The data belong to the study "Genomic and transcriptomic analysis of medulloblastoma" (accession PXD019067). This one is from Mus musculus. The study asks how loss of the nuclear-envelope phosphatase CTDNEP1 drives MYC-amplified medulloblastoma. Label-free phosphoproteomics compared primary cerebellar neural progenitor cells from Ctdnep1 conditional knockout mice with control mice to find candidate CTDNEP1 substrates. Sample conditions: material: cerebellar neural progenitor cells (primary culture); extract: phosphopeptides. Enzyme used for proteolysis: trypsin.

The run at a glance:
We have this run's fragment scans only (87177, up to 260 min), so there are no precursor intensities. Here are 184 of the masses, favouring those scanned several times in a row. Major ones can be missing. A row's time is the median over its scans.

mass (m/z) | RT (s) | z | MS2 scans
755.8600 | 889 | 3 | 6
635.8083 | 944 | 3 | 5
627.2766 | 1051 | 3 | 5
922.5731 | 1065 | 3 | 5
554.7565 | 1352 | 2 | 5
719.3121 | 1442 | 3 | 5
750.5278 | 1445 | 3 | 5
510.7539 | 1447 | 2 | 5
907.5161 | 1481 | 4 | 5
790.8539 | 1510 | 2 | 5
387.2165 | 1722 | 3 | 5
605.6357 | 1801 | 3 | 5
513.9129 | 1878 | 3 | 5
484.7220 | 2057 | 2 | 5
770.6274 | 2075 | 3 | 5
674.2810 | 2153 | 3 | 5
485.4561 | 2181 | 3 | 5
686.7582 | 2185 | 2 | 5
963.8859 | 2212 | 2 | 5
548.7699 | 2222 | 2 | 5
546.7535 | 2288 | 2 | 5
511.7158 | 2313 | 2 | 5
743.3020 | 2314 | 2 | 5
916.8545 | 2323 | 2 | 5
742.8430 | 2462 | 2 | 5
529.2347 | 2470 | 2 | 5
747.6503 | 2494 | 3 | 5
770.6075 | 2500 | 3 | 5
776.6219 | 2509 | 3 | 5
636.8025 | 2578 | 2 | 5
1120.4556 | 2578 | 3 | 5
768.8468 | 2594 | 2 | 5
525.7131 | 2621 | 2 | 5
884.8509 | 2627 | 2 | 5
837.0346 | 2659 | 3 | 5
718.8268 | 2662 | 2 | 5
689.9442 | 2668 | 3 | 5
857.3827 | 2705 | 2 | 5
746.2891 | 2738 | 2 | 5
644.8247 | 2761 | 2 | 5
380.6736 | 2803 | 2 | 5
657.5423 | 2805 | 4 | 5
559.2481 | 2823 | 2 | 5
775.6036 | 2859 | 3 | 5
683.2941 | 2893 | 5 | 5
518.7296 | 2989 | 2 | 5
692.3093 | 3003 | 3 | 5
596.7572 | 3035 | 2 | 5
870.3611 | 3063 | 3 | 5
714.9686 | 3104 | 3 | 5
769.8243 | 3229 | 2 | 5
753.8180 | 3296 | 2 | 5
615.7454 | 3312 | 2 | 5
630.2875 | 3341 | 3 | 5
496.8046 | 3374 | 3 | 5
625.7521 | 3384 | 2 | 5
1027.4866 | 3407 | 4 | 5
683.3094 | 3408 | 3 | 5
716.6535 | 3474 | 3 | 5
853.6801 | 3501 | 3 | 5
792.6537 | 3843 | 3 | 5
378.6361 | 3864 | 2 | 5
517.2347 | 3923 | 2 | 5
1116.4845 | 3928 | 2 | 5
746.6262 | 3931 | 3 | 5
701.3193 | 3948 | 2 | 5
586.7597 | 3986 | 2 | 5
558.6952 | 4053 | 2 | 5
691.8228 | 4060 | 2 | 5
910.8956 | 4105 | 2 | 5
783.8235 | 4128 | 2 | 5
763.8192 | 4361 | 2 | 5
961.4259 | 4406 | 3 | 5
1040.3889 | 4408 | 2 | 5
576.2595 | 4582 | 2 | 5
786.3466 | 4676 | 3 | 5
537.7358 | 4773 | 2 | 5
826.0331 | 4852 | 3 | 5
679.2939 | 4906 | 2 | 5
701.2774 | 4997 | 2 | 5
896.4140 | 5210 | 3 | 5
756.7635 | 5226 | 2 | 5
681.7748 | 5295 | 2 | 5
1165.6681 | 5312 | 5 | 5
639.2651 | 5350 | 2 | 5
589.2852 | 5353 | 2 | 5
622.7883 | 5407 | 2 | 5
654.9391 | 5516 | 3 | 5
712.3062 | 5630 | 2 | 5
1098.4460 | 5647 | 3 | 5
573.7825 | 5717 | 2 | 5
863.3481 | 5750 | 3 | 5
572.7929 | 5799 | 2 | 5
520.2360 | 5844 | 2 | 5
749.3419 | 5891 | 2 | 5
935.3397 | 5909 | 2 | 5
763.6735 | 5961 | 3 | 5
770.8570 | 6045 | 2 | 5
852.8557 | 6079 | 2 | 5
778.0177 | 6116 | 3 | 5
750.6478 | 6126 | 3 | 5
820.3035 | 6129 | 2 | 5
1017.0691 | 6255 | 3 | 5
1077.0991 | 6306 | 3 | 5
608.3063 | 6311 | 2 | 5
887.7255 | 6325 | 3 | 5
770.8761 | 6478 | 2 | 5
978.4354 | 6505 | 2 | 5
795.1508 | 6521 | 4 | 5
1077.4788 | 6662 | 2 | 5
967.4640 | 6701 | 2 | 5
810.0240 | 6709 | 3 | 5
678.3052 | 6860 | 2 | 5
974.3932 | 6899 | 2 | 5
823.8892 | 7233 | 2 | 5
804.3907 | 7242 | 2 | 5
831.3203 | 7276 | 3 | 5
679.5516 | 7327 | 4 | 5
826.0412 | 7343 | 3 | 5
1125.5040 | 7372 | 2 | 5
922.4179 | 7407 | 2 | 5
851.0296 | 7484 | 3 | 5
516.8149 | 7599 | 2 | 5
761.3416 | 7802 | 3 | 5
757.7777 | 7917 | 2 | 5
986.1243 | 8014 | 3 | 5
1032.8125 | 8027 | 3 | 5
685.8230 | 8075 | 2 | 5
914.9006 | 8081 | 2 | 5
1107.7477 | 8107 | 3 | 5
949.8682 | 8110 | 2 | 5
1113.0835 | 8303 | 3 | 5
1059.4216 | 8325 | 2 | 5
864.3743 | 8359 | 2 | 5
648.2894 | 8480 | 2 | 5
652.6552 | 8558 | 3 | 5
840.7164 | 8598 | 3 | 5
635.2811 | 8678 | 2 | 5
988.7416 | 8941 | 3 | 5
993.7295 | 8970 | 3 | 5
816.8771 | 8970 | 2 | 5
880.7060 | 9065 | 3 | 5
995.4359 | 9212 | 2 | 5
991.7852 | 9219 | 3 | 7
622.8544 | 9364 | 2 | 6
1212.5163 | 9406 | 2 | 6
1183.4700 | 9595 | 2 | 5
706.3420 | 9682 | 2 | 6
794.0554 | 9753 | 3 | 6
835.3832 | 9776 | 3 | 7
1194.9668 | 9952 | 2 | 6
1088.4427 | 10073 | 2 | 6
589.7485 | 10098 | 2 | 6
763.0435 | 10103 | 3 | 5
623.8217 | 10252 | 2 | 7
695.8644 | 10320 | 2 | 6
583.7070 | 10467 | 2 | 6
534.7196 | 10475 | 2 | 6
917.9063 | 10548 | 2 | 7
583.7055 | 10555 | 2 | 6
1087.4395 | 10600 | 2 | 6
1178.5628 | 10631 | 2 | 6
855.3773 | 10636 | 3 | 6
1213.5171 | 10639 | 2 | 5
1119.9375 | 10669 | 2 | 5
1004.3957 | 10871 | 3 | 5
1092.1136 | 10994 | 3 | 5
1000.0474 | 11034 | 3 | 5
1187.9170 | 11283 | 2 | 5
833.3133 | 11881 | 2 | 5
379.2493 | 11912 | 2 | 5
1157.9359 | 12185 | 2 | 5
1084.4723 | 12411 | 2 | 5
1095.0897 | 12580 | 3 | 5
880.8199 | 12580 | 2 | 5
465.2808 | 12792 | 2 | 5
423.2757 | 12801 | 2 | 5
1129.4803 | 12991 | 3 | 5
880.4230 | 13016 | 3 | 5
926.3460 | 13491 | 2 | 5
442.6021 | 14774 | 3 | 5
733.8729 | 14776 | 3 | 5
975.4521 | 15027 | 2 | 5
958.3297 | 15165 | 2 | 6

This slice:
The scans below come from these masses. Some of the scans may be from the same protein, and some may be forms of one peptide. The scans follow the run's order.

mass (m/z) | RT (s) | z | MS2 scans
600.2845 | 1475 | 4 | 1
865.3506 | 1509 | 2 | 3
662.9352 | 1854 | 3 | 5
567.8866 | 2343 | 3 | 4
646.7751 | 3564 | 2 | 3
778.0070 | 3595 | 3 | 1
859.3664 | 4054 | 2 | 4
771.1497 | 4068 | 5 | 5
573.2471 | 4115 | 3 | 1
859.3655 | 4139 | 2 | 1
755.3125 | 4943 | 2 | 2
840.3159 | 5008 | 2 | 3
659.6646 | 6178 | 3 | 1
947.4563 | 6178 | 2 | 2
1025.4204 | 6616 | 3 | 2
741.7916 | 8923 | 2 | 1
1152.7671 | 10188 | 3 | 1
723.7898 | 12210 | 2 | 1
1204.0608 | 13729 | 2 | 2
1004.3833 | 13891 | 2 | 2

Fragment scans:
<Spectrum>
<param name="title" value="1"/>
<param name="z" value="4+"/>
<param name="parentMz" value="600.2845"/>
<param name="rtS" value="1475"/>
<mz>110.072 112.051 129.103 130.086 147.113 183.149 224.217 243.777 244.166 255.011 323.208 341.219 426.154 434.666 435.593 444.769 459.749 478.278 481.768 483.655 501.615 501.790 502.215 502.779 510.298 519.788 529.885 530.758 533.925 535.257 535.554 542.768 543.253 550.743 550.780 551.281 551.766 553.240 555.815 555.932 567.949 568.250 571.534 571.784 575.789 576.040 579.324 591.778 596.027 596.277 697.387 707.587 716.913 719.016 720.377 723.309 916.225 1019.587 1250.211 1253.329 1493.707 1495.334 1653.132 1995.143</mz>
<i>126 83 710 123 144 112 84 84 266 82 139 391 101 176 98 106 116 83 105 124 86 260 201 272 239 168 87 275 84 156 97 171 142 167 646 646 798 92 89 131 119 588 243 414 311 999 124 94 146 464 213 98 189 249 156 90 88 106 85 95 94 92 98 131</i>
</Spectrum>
Peak assignments:
- 147.113: y1
- 697.387: y6
- 1019.587: y9
- 510.298: y9^2
- 716.913: y13^2
- 478.278: y13^3
- 502.215: b4
- 483.655: b7^2
- 129.103: y1-H2O
- 130.086: y1-NH3
- 501.790: y9-NH3^2
- 434.666: b7-H3PO4^2
- 575.789: precursor-H3PO4^4
- 596.027: precursor-NH3^4
- 110.072: imm. H
Proposed peptides: {"KEEDC[Carbamidomethyl]HS[Phospho]PTSKPPKPDQPLK": "very likely"}
Source protein: Eukaryotic translation initiation factor 4B (Eif4b, Q8BGD9)

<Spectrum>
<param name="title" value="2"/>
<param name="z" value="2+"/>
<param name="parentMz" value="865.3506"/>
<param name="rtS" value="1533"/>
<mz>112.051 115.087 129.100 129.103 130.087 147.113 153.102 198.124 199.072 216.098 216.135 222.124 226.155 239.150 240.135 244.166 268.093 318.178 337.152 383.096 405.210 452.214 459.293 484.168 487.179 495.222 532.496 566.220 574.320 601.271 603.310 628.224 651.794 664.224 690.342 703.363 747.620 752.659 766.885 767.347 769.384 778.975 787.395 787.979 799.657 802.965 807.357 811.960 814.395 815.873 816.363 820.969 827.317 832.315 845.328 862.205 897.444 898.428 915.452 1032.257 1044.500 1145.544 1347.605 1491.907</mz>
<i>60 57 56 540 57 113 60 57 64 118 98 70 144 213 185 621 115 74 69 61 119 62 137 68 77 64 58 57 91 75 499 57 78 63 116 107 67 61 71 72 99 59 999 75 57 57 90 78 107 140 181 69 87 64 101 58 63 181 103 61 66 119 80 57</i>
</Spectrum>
Peak assignments:
- 147.113: y1
- 318.178: y4
- 405.210: y5
- 603.310: y7
- 690.342: y8
- 787.395: y9
- 915.452: y10
- 1044.500: y11
- 1145.544: y12
- 1347.605: y14
- 216.098: b2
- 383.096: b3
- 129.103: y1-H2O
- 130.087: y1-NH3
- 769.384: y9-H2O
- 897.444: y10-H2O
- 898.428: y10-NH3
- 199.072: b2-NH3
- 487.179: b5-H3PO4
- 845.328: b8-H3PO4
- 816.363: precursor-H3PO4^2
Proposed peptides: {"SQS[Phospho]SDTEQPSPTSGGGK": "very likely"}
Source protein: Eukaryotic translation initiation factor 4B (Eif4b, Q8BGD9)

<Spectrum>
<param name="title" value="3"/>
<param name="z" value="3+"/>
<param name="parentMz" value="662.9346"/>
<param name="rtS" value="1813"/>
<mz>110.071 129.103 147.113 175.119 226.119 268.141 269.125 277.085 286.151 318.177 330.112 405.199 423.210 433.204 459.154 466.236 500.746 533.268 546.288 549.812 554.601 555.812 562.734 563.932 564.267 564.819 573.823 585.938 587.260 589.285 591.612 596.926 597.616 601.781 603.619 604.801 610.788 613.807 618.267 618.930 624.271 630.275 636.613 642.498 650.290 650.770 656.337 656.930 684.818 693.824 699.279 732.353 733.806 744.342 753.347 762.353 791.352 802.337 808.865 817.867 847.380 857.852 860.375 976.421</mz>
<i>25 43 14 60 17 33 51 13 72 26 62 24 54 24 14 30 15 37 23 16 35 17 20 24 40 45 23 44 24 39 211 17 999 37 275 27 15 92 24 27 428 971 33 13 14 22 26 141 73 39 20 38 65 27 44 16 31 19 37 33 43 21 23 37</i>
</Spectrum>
Peak assignments:
- 175.119: y1
- 533.268: y4
- 791.352: y6
- 650.770: y9^2
- 286.151: b2
- 423.210: b3
- 860.375: y7-H3PO4
- 601.781: y9-H3PO4^2
- 733.806: y11-H3PO4^2
- 802.337: y12-H3PO4^2
- 268.141: b2-H2O
- 269.125: b2-NH3
- 405.199: b3-H2O
- 589.285: b5-H3PO4
- 466.236: b7-H3PO4^2
- 857.852: b13-H3PO4^2
- 630.275: precursor-H3PO4^3
- 656.930: precursor-H2O^3
- 110.071: imm. H
Proposed peptides: {"ERHPS[Phospho]WRS[Phospho]EETQER": "near certain"}
Source protein: Eukaryotic translation initiation factor 4B (Eif4b, Q8BGD9)

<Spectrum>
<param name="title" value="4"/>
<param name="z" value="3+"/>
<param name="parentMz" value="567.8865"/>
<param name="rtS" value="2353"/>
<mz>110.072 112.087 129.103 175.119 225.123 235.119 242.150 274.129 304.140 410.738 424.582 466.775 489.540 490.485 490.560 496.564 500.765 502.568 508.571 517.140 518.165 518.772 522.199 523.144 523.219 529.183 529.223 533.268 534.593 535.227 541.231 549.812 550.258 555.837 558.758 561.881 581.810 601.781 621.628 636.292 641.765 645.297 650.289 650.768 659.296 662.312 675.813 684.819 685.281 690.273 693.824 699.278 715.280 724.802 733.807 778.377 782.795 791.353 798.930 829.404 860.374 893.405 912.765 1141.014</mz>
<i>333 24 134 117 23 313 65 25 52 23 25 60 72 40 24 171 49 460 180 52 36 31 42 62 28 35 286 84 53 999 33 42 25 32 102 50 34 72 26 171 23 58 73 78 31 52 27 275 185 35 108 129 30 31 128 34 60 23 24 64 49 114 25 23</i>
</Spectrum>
Compared with scan 3, this peptide measures about 285.14 Da lighter. Shared peaks include scan 3's y1, y4, y6 and y9^2.
Peak assignments:
- 175.119: y1
- 533.268: y4
- 662.312: y5
- 791.353: y6
- 650.768: y9^2
- 782.795: y11^2
- 522.199: y11^3
- 235.119: b2
- 860.374: y7-H3PO4
- 601.781: y9-H3PO4^2
- 641.765: y9-H2O^2
- 685.281: y10-H3PO4^2
- 733.807: y11-H3PO4^2
- 304.140: b3-H3PO4
- 715.280: b11-H3PO4^2
- 535.227: precursor-H3PO4^3
- 561.881: precursor-H2O^3
- 110.072: imm. H
- 112.087: imm. R-NH3
Proposed peptides: {"HPS[Phospho]WRS[Phospho]EETQER": "near certain"}
Source protein: Eukaryotic translation initiation factor 4B (Eif4b, Q8BGD9)

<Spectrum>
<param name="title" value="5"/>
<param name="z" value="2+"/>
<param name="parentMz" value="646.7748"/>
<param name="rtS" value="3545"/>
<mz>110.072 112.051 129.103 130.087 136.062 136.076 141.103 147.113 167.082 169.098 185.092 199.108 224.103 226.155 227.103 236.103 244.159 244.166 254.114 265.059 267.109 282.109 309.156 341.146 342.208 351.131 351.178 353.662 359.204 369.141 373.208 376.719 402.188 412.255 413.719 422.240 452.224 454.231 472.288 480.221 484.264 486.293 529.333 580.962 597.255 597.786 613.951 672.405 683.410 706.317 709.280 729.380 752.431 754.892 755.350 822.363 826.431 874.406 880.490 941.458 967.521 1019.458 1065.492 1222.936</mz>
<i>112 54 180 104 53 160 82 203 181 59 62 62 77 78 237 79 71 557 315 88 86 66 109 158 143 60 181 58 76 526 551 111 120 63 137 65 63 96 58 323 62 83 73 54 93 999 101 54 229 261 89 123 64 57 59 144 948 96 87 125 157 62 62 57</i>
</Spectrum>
Peak assignments:
- 147.113: y1
- 373.208: y3
- 486.293: y4
- 729.380: y7
- 826.431: y8
- 413.719: y8^2
- 941.458: y9
- 265.059: b2
- 129.103: y1-H2O
- 130.087: y1-NH3
- 167.082: b2-H3PO4
- 254.114: b3-H3PO4
- 369.141: b4-H3PO4
- 709.280: b8-H3PO4
- 822.363: b9-H3PO4
- 597.786: precursor-H3PO4^2
- 185.092: PS internal
- 199.108: PE-CO internal
- 227.103: PE internal
- 341.146: PGGE internal
- 454.231: PGGEL internal
Proposed peptides: {"S[Phospho]PSDPGGELPEK": "very likely"}
Source protein: Calmodulin-regulated spectrin-associated protein 1 (Camsap1, A2AHC3)

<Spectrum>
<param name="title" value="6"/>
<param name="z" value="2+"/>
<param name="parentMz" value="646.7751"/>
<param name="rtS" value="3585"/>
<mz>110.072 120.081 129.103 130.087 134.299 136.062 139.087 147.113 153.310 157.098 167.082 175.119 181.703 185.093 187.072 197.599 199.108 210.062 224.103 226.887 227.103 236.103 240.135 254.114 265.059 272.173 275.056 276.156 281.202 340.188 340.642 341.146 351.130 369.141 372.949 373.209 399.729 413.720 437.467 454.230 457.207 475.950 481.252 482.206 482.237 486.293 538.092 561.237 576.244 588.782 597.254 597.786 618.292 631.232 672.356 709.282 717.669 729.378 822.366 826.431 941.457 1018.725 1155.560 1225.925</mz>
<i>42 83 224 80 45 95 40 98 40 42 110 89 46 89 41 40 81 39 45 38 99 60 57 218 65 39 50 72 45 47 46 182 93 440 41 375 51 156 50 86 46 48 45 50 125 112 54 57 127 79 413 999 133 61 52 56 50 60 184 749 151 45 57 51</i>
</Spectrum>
The same precursor as scan 5. Shared peaks include scan 5's b2, y1, y3, y4, y7, y8, y8^2 and y9.
Peak assignments:
- 147.113: y1
- 276.156: y2
- 373.209: y3
- 486.293: y4
- 672.356: y6
- 729.378: y7
- 826.431: y8
- 413.720: y8^2
- 941.457: y9
- 265.059: b2
- 129.103: y1-H2O
- 130.087: y1-NH3
- 167.082: b2-H3PO4
- 254.114: b3-H3PO4
- 369.141: b4-H3PO4
- 709.282: b8-H3PO4
- 822.366: b9-H3PO4
- 597.786: precursor-H3PO4^2
- 157.098: PS-CO internal
- 185.093: PS internal
- 187.072: GE internal
- 199.108: PE-CO internal
- 227.103: PE internal
- 340.188: ELP internal
- 341.146: PGGE internal
- 454.230: PGGEL internal
Proposed peptides: {"S[Phospho]PSDPGGELPEK": "very likely", "SPS[Phospho]DPGGELPEK": "long shot"}
The peaks do not settle the modification site.
Source protein: Calmodulin-regulated spectrin-associated protein 1 (Camsap1, A2AHC3)

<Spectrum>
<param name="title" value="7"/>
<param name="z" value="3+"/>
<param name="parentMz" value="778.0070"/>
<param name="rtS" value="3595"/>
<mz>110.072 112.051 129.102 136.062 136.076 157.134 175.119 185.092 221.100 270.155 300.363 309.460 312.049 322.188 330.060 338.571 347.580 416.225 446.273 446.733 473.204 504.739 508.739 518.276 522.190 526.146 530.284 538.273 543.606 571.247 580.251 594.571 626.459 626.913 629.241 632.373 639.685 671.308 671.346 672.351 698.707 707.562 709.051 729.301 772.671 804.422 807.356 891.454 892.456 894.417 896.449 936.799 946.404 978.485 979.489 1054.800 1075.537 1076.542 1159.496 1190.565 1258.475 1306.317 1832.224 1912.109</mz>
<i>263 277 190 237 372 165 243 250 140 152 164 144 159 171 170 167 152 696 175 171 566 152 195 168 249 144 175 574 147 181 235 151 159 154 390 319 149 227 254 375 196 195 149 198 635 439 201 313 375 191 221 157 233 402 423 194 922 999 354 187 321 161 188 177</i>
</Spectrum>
Peak assignments:
- 175.119: y1
- 446.273: y4
- 632.373: y6
- 804.422: y8
- 891.454: y9
- 978.485: y10
- 1075.537: y11
- 538.273: y11^2
- 1190.565: y12
- 322.188: b3
- 530.284: b5
- 522.190: b9^2
- 629.241: b11^2
- 473.204: b9-H3PO4^2
- 1159.496: b11-H3PO4
- 580.251: b11-H3PO4^2
- 157.134: a2
- 110.072: imm. H
- 979.489: y10 M+1
- 1076.542: y11 M+1
Proposed peptides: {"ALHHAAS[Phospho]C[Carbamidomethyl]DVDPSSGDSVSLAR": "near certain"}
Source protein: Calmodulin-regulated spectrin-associated protein 1 (Camsap1, A2AHC3)

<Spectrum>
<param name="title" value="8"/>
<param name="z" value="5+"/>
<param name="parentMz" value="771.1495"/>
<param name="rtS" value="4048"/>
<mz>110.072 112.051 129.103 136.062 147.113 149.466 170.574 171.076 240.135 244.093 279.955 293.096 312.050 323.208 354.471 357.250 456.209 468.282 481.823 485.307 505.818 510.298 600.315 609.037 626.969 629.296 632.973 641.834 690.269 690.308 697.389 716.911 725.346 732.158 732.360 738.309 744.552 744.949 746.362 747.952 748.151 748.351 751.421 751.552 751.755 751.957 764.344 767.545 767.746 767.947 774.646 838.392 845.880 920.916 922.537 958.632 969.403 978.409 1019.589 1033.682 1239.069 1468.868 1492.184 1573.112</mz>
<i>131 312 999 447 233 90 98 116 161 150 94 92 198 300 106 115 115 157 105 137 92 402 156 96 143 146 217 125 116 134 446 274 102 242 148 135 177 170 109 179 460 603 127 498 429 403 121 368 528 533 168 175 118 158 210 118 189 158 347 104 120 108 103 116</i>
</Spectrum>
Peak assignments:
- 147.113: y1
- 357.250: y3
- 485.307: y4
- 697.389: y6
- 922.537: y8
- 1019.589: y9
- 510.298: y9^2
- 716.911: y13^2
- 632.973: y16^3
- 978.409: b16^2
- 129.103: y1-H2O
- 468.282: y4-NH3
- 751.421: y14-H3PO4^2
- 456.209: b4-H2O
- 969.403: b16-H2O^2
- 751.552: precursor-H3PO4^5
- 767.545: precursor-H2O^5
- 767.746: precursor-NH3^5
- 323.208: KPP internal
- 110.072: imm. H
- 751.755: precursor-H3PO4^5 M+1
- 751.957: precursor-H3PO4^5 M+2
- 767.947: precursor-NH3^5 M+1
Proposed peptides: {"ESEKS[Phospho]LENETLNKEEDC[Carbamidomethyl]HS[Phospho]PTSKPPKPDQPLK": "toss-up", "ES[Phospho]EKSLENETLNKEEDC[Carbamidomethyl]HS[Phospho]PTSKPPKPDQPLK": "long shot", "ESEKSLENET[Phospho]LNKEEDC[Carbamidomethyl]HS[Phospho]PTSKPPKPDQPLK": "long shot"}
The peaks do not settle the modification site.
Source protein: Eukaryotic translation initiation factor 4B (Eif4b, Q8BGD9), if the peptide is right

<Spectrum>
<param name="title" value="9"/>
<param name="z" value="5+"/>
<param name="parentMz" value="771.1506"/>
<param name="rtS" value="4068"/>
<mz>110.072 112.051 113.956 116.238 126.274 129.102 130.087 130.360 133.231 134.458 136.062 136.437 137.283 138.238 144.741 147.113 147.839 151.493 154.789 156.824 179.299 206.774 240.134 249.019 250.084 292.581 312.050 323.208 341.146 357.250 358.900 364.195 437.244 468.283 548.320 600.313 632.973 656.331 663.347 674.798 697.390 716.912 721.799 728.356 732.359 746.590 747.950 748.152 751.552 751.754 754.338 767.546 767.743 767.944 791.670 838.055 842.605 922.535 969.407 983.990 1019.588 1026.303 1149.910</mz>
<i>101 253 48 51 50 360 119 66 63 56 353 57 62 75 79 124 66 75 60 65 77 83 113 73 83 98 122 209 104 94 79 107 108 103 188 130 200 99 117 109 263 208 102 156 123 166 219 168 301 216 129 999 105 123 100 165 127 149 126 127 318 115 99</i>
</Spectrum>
Peak assignments:
- 147.113: y1
- 357.250: y3
- 697.390: y6
- 922.535: y8
- 1019.588: y9
- 716.912: y13^2
- 632.973: y16^3
- 838.055: y21^3
- 129.102: y1-H2O
- 130.087: y1-NH3
- 468.283: y4-NH3
- 656.331: b6-H3PO4
- 969.407: b16-H2O^2
- 751.552: precursor-H3PO4^5
- 767.546: precursor-H2O^5
- 767.743: precursor-NH3^5
- 323.208: KPP internal
- 341.146: PDQ internal
- 663.347: PPKPDQ internal
- 110.072: imm. H
- 751.754: precursor-H3PO4^5 M+1
- 767.944: precursor-NH3^5 M+1
Proposed peptides: {"ESEKS[Phospho]LENETLNKEEDC[Carbamidomethyl]HS[Phospho]PTSKPPKPDQPLK": "long shot", "ES[Phospho]EKSLENETLNKEEDC[Carbamidomethyl]HS[Phospho]PTSKPPKPDQPLK": "long shot", "ESEKS[Phospho]LENET[Phospho]LNKEEDC[Carbamidomethyl]HSPTSKPPKPDQPLK": "long shot", "ES[Phospho]EKSLENET[Phospho]LNKEEDC[Carbamidomethyl]HSPTSKPPKPDQPLK": "long shot"}
The peaks do not settle the modification site.
Source protein: Eukaryotic translation initiation factor 4B (Eif4b, Q8BGD9), if the peptide is right

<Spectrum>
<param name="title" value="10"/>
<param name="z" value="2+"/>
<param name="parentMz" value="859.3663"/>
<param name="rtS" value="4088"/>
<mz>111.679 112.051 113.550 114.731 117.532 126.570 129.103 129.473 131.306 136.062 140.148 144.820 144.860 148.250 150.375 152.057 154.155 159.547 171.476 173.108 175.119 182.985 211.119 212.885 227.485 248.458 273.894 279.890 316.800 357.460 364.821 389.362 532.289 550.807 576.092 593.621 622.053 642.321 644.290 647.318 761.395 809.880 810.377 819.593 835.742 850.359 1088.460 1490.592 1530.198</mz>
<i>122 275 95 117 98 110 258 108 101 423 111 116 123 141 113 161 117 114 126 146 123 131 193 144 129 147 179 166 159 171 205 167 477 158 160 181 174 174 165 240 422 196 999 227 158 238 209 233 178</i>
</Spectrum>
Peak assignments:
- 175.119: y1
- 532.289: y4
- 647.318: y5
- 1490.592: y12
- 642.321: b6
- 211.119: b2-NH3
- 1088.460: b10-H3PO4
- 810.377: precursor-H3PO4^2
- 850.359: precursor-H2O^2
Proposed peptides: {"ARPTTDS[Phospho]FDDYPPR": "very likely"}
Source protein: Eukaryotic translation initiation factor 4B (Eif4b, Q8BGD9)

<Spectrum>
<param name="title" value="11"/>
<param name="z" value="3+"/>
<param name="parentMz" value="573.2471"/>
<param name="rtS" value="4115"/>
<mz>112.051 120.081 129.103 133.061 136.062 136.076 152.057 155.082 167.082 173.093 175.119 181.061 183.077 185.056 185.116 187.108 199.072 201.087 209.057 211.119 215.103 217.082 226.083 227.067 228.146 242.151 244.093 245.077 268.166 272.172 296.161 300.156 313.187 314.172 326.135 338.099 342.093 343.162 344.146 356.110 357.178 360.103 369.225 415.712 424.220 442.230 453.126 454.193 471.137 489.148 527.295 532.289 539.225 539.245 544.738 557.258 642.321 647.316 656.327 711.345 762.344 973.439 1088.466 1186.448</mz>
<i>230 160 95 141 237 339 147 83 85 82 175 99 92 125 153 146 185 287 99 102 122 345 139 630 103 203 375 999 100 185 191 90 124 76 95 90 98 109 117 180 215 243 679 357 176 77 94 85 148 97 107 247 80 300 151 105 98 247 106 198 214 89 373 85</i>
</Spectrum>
The same neutral mass as scan 10, in a different charge state and at about the same time. Shared peaks include scan 10's b6, y1, y4 and y5.
Peak assignments:
- 175.119: y1
- 272.172: y2
- 369.225: y3
- 185.116: y3^2
- 532.289: y4
- 647.316: y5
- 762.344: y6
- 228.146: b2
- 527.295: b5
- 642.321: b6
- 1186.448: b10
- 211.119: b2-NH3
- 711.345: b7-H3PO4
- 973.439: b9-H3PO4
- 1088.466: b10-H3PO4
- 544.738: b10-H3PO4^2
- 300.156: PTT internal
- 120.081: imm. F
- 136.076: imm. Y
Proposed peptides: {"ARPTTDS[Phospho]FDDYPPR": "near certain"}
Source protein: Eukaryotic translation initiation factor 4B (Eif4b, Q8BGD9)

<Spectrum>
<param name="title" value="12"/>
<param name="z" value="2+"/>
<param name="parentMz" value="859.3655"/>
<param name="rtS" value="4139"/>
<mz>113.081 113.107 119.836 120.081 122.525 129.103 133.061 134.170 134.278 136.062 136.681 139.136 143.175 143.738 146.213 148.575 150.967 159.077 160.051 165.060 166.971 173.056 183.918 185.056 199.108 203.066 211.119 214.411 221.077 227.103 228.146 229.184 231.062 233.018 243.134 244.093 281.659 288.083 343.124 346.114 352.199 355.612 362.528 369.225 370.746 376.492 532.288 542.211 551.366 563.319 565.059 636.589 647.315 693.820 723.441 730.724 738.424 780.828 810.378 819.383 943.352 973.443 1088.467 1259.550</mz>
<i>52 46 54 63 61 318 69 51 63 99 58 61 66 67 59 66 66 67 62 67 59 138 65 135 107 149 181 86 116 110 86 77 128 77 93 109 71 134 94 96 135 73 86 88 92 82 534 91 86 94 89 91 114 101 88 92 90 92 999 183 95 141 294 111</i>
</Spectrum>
Same neutral mass as scan 11, in a different charge state and at about the same time. Recurring here: scan 11's b2, y3, y4 and y5.
Peak assignments:
- 369.225: y3
- 532.288: y4
- 647.315: y5
- 228.146: b2
- 352.199: y3-NH3
- 211.119: b2-NH3
- 973.443: b9-H3PO4
- 1088.467: b10-H3PO4
- 810.378: precursor-H3PO4^2
- 120.081: imm. F
Proposed peptides: {"ARPTTDS[Phospho]FDDYPPR": "toss-up", "ARPTT[Phospho]DSFDDYPPR": "long shot", "ARPT[Phospho]TDSFDDYPPR": "long shot"}
The peaks do not settle the modification site.
Source protein: Eukaryotic translation initiation factor 4B (Eif4b, Q8BGD9)

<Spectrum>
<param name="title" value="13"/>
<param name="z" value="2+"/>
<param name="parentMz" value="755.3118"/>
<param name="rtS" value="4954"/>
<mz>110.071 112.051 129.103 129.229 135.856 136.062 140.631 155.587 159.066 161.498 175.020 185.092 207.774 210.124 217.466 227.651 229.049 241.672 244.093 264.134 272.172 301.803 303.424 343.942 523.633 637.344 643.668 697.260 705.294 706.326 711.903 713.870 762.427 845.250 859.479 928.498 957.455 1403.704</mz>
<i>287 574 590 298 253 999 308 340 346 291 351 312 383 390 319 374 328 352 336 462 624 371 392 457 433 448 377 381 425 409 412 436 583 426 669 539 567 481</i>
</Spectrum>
Peak assignments:
- 272.172: y2
- 957.455: y9
- 244.093: b3
- 762.427: y8-H3PO4
- 859.479: y9-H3PO4
- 706.326: precursor-H3PO4^2
Proposed peptides: {"GADAAS[Phospho]PPPVAGS[Phospho]PR": "very likely"}
Source protein: DDB1- and CUL4-associated factor 10 (Dcaf10, A2AKB9)

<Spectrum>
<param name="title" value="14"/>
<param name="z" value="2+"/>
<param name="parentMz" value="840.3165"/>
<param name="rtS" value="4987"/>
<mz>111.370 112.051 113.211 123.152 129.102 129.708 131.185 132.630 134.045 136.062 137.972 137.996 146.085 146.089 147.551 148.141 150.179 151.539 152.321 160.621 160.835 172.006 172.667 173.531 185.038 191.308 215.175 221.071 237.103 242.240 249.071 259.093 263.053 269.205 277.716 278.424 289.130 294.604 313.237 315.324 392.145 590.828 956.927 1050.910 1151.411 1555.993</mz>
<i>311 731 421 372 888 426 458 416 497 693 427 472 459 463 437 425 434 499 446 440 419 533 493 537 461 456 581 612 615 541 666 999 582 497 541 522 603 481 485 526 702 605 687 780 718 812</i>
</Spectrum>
Peak assignments:
- 134.045: y1
- 249.071: y2
Proposed peptides: {"KYVIS[Phospho]DEEEEEDD": "toss-up", "KY[Phospho]VISDEEEEEDD": "long shot"}
The peaks do not settle the modification site.
Source protein: RNA polymerase-associated protein LEO1 (Leo1, Q5XJE5), if the peptide is right

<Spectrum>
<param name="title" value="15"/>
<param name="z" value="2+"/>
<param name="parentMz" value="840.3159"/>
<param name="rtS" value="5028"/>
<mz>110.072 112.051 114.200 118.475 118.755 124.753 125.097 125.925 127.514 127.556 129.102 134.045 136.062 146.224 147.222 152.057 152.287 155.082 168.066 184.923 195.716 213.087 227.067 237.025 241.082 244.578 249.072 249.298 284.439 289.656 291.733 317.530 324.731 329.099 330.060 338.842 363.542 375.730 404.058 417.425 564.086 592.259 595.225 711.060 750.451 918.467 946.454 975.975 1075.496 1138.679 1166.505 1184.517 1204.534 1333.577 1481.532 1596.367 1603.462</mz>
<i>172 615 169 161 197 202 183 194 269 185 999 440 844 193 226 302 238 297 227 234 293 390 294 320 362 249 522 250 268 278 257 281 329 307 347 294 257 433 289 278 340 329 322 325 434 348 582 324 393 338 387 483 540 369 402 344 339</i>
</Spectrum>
Peak assignments:
- 134.045: y1
- 249.072: y2
- 946.454: b8-H3PO4
- 1075.496: b9-H3PO4
- 1204.534: b10-H3PO4
- 1333.577: b11-H3PO4
Proposed peptides: {"KYVIS[Phospho]DEEEEEDD": "very likely"}
Source protein: RNA polymerase-associated protein LEO1 (Leo1, Q5XJE5)

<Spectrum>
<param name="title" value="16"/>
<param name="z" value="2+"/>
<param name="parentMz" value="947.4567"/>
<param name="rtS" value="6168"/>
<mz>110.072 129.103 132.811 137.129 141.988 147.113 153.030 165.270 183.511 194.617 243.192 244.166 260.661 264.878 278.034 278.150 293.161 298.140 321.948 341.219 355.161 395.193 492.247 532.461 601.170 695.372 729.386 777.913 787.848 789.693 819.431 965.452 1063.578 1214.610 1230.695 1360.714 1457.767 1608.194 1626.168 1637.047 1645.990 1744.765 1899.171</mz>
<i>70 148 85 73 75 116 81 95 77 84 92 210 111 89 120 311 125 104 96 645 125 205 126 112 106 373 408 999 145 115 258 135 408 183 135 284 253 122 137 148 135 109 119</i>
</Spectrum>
Peak assignments:
- 147.113: y1
- 244.166: y2
- 341.219: y3
- 695.372: y6
- 1063.578: y10
- 1360.714: y13
- 1457.767: y14
- 729.386: y14^2
- 777.913: y15^2
- 129.103: y1-H2O
- 819.431: y16-H3PO4^2
- 298.140: PAE internal
- 355.161: PQE internal
- 395.193: PPAE internal
- 492.247: PPPAE internal
Proposed peptides: {"SAT[Phospho]PPPAEPASLPQEPPK": "very likely", "S[Phospho]ATPPPAEPASLPQEPPK": "long shot"}
The peaks do not settle the modification site.
Source protein: Ras GTPase-activating protein-binding protein 2 (G3bp2, Q3U931)

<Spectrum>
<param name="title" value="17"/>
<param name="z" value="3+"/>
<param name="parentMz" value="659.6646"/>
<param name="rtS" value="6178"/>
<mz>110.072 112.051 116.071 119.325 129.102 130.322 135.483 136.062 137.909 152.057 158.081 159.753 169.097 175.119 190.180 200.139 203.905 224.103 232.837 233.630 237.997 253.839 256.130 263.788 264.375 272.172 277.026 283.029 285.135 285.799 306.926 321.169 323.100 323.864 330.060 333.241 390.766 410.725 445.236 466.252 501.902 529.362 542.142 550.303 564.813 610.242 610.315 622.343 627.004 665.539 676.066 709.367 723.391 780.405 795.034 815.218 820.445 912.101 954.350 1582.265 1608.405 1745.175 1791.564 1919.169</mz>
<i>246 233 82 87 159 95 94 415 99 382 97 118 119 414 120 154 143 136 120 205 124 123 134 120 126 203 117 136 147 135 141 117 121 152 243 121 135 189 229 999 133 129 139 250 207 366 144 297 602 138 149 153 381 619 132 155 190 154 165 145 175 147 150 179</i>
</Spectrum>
Peak assignments:
- 175.119: y1
- 466.252: y4
- 233.630: y4^2
- 622.343: y6
- 723.391: y7
- 820.445: y8
- 410.725: y8^2
- 169.097: b2
- 780.405: b7
- 445.236: y9-H3PO4^2
- 550.303: y11-H3PO4^2
- 627.004: precursor-H3PO4^3
- 256.130: PTG internal
- 709.367: PVHFVE internal
- 110.072: imm. H
Proposed peptides: {"APVHFVEPLS[Phospho]PTGVPGHR": "very likely"}
Source protein: Calmodulin-regulated spectrin-associated protein 1 (Camsap1, A2AHC3)

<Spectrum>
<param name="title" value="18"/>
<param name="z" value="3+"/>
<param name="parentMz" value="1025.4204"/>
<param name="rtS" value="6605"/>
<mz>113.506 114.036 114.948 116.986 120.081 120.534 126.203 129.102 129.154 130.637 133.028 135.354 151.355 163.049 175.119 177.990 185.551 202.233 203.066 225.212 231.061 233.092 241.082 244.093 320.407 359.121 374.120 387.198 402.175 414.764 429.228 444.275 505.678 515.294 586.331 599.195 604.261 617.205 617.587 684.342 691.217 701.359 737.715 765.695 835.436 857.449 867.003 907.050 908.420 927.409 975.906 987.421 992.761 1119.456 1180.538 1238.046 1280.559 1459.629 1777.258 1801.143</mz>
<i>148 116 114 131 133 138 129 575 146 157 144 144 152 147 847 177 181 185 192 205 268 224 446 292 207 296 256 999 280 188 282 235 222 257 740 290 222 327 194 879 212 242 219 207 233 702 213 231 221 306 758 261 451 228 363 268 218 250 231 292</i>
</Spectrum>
Peak assignments:
- 175.119: y1
- 387.198: y3
- 515.294: y4
- 586.331: y5
- 701.359: y6
- 857.449: y8
- 429.228: y8^2
- 374.120: b3
- 617.205: b5
- 1459.629: y14-H3PO4
- 908.420: y17-H3PO4^2
- 1180.538: y22-H3PO4^2
- 1238.046: y23-H3PO4^2
- 241.082: b2-H2O
- 599.195: b5-H2O
- 992.761: precursor-H3PO4^3
- 203.066: DS internal
- 231.061: DD internal
- 244.093: DQ internal
- 359.121: DDQ internal
Proposed peptides: {"[Acetyl]-TDDQDC[Carbamidomethyl]AAELEKVDSSS[Phospho]EDGVDAKPDR": "long shot", "[Acetyl]-TDDQDC[Carbamidomethyl]AAELEKVDS[Phospho]SSEDGVDAKPDR": "long shot", "[Acetyl]-TDDQDC[Carbamidomethyl]AAELEKVDSS[Phospho]SEDGVDAKPDR": "long shot"}
The peaks do not settle the modification site.
Source protein: Caspase-7 (Casp7, P97864)

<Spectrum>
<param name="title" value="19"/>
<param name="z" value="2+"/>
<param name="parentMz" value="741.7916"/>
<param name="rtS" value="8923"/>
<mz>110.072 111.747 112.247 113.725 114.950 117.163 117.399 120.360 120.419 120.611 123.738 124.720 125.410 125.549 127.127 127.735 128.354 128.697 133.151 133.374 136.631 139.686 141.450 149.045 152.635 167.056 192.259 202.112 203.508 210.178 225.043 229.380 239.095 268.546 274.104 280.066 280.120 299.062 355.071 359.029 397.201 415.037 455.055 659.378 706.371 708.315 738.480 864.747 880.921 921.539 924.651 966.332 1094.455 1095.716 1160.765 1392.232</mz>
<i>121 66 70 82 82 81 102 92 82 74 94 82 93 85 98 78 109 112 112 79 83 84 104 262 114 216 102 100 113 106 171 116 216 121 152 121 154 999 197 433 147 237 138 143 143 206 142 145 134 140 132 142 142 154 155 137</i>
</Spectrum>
Peak assignments:
- 966.332: y7
- 1094.455: y8
Proposed peptides: {"[Gln->pyro-Glu]-QNYKNY[Phospho]SMESR": "long shot", "[Gln->pyro-Glu]-QNYKNYS[Phospho]MESR": "long shot", "[Gln->pyro-Glu]-QNYKNYSMES[Phospho]R": "long shot"}
The peaks do not settle the modification site.
Source protein: Tetratricopeptide repeat protein 39A (Ttc39a, A2ACP1), if the peptide is right

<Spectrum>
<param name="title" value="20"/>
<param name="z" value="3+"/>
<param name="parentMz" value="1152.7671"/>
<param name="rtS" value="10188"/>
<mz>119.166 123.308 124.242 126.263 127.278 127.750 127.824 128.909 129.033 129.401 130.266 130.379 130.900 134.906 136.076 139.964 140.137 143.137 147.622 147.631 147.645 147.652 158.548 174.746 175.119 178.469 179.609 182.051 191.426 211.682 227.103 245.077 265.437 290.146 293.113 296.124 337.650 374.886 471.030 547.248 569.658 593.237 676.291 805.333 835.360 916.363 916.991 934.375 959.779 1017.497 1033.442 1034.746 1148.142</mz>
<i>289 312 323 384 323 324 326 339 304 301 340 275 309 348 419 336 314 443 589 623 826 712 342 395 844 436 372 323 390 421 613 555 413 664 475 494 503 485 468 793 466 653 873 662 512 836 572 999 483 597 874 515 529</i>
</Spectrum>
Peak assignments:
- 175.119: y1
- 290.146: y2
- 547.248: y4
- 676.291: y5
- 805.333: y6
- 934.375: y7
- 1033.442: y8
- 293.113: b2
- 916.363: y7-H2O
- 136.076: imm. Y
Proposed peptides: {"YEDEVFGDSEPELDEES[Phospho]EDEVEEEQEDR": "likely", "YEDEVFGDS[Phospho]EPELDEESEDEVEEEQEDR": "long shot"}
The peaks do not settle the modification site.
Source protein: Ras GTPase-activating protein-binding protein 2 (G3bp2, Q3U931)

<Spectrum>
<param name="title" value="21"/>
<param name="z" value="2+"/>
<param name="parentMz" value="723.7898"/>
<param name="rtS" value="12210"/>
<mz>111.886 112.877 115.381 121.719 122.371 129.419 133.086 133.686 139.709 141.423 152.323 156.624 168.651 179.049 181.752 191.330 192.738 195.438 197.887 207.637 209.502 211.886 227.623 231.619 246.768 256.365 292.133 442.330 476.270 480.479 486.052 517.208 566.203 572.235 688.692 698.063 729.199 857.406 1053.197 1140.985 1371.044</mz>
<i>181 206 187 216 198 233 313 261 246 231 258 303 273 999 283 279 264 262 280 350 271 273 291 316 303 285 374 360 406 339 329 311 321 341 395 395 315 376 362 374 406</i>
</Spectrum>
Peak assignments:
- 179.049: y1
- 292.133: y2
- 729.199: b6
Proposed peptides: {"TETS[Phospho]DDEALLLC[Carbamidomethyl]": "likely", "TET[Phospho]SDDEALLLC[Carbamidomethyl]": "long shot"}
The peaks do not settle the modification site.
Source protein: Low-density lipoprotein receptor-related protein 12 (Lrp12, Q8BUJ9)

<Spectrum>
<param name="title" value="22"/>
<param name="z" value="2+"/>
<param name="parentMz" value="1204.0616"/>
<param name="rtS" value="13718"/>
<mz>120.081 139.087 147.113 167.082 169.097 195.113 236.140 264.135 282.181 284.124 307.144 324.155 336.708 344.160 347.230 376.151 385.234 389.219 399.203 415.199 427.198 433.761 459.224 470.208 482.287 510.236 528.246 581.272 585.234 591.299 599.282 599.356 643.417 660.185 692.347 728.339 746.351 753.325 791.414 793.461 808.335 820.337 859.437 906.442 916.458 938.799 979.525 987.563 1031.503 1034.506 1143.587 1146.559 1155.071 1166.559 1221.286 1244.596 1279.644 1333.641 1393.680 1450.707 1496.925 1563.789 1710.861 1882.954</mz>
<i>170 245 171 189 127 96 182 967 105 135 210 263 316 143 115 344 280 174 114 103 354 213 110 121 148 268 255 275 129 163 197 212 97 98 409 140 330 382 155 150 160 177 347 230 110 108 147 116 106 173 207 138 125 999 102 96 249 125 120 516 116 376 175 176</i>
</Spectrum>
Peak assignments:
- 147.113: y1
- 347.230: y3
- 591.299: y5
- 692.347: y6
- 791.414: y7
- 906.442: y8
- 1166.559: y10
- 1279.644: y11
- 1393.680: y12
- 1450.707: y13
- 1563.789: y14
- 1710.861: y15
- 1882.954: y17
- 167.082: b2-H3PO4
- 264.135: b3-H3PO4
- 427.198: b4-H3PO4
- 528.246: b5-H3PO4
- 599.282: b6-H3PO4
- 746.351: b7-H3PO4
- 859.437: b8-H3PO4
- 916.458: b9-H3PO4
- 1143.587: b11-H3PO4
- 1155.071: precursor-H3PO4^2
- 195.113: PP internal
- 376.151: PYD internal
- 389.219: AFLG internal
- 459.224: PPYT internal
- 120.081: imm. F
Proposed peptides: {"S[Phospho]PPYTAFLGNLPYDVTEDSIK": "near certain"}
Source protein: Eukaryotic translation initiation factor 4B (Eif4b, Q8BGD9)

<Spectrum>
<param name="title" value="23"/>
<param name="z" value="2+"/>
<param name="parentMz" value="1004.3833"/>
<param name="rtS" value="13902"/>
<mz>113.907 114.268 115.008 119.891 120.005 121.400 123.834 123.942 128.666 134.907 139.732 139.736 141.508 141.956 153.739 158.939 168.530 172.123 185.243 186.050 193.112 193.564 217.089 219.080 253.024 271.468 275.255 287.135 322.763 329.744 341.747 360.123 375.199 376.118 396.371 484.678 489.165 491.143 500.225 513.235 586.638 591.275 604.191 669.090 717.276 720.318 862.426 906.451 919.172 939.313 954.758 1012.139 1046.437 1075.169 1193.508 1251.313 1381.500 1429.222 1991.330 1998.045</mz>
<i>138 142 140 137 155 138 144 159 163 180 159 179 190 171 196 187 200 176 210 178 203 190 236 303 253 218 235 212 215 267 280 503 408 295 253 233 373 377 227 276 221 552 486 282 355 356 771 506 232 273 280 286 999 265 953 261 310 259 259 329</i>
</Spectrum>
Peak assignments:
- 375.199: y3
- 591.275: y5
- 720.318: y6
- 360.123: b3
- 489.165: b4
- 604.191: b5
- 717.276: b6
- 287.135: y2-NH3
- 1046.437: y10-H3PO4
- 1193.508: y11-H3PO4
- 376.118: DME internal
- 491.143: DMED internal
Proposed peptides: {"[Acetyl]-ADMEDLFGS[Phospho]EAESEAER": "near certain"}
Source protein: RNA polymerase-associated protein LEO1 (Leo1, Q5XJE5)

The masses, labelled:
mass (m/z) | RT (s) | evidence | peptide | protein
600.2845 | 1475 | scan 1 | KEEDC[Carbamidomethyl]HS[Phospho]PTSKPPKPDQPLK | Eif4b
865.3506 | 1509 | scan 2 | SQS[Phospho]SDTEQPSPTSGGGK | Eif4b
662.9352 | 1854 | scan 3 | ERHPS[Phospho]WRS[Phospho]EETQER | Eif4b
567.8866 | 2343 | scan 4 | HPS[Phospho]WRS[Phospho]EETQER | Eif4b
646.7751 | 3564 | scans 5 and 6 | S[Phospho]PSDPGGELPEK | Camsap1
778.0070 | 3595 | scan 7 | ALHHAAS[Phospho]C[Carbamidomethyl]DVDPSSGDSVSLAR | Camsap1
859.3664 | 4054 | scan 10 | ARPTTDS[Phospho]FDDYPPR | Eif4b
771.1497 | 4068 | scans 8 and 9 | ESEKS[Phospho]LENETLNKEEDC[Carbamidomethyl]HS[Phospho]PTSKPPKPDQPLK (only a guess) | Eif4b, if the peptide is right
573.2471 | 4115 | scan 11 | ARPTTDS[Phospho]FDDYPPR | Eif4b
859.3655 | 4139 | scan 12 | ARPTTDS[Phospho]FDDYPPR (site uncertain) | Eif4b
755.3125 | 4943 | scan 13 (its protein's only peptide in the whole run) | GADAAS[Phospho]PPPVAGS[Phospho]PR | Dcaf10 (rests on one peptide)
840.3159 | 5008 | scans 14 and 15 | KYVIS[Phospho]DEEEEEDD | Leo1
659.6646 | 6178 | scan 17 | APVHFVEPLS[Phospho]PTGVPGHR | Camsap1
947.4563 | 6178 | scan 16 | SAT[Phospho]PPPAEPASLPQEPPK (site uncertain) | G3bp2
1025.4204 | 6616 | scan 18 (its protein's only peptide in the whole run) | [Acetyl]-TDDQDC[Carbamidomethyl]AAELEKVDSSS[Phospho]EDGVDAKPDR (site uncertain) | Casp7 (rests on one peptide)
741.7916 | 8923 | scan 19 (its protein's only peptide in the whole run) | [Gln->pyro-Glu]-QNYKNY[Phospho]SMESR (only a guess) | Ttc39a, if the peptide is right (rests on one peptide)
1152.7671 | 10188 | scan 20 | YEDEVFGDSEPELDEES[Phospho]EDEVEEEQEDR (site uncertain) | G3bp2
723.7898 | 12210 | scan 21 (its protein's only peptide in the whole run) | TETS[Phospho]DDEALLLC[Carbamidomethyl] (site uncertain) | Lrp12 (rests on one peptide)
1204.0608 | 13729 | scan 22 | S[Phospho]PPYTAFLGNLPYDVTEDSIK | Eif4b
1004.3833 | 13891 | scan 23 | [Acetyl]-ADMEDLFGS[Phospho]EAESEAER | Leo1

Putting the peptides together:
- Scans 1, 2, 3, 4, 10, 11, 12 and 22: 6 peptides of Eukaryotic translation initiation factor 4B (Eif4b, Q8BGD9). These scans cover residues 93-113, 201-214, 402-415, 453-472 and 495-511 of its 611 residues. Scans 8 and 9 may belong here too.
- Scans 5, 6, 7 and 17: 3 peptides of Calmodulin-regulated spectrin-associated protein 1 (Camsap1, A2AHC3). These scans cover residues 475-496, 1060-1077 and 1133-1144 of its 1581 residues.
- Scans 15 and 23: 2 peptides of RNA polymerase-associated protein LEO1 (Leo1, Q5XJE5). These scans cover residues 2-18 and 655-667 of its 667 residues. Scan 14 may belong here too.
- Scans 16 and 20: 2 peptides of Ras GTPase-activating protein-binding protein 2 (G3bp2, Q3U931). These scans cover residues 133-160 and 225-242 of its 448 residues.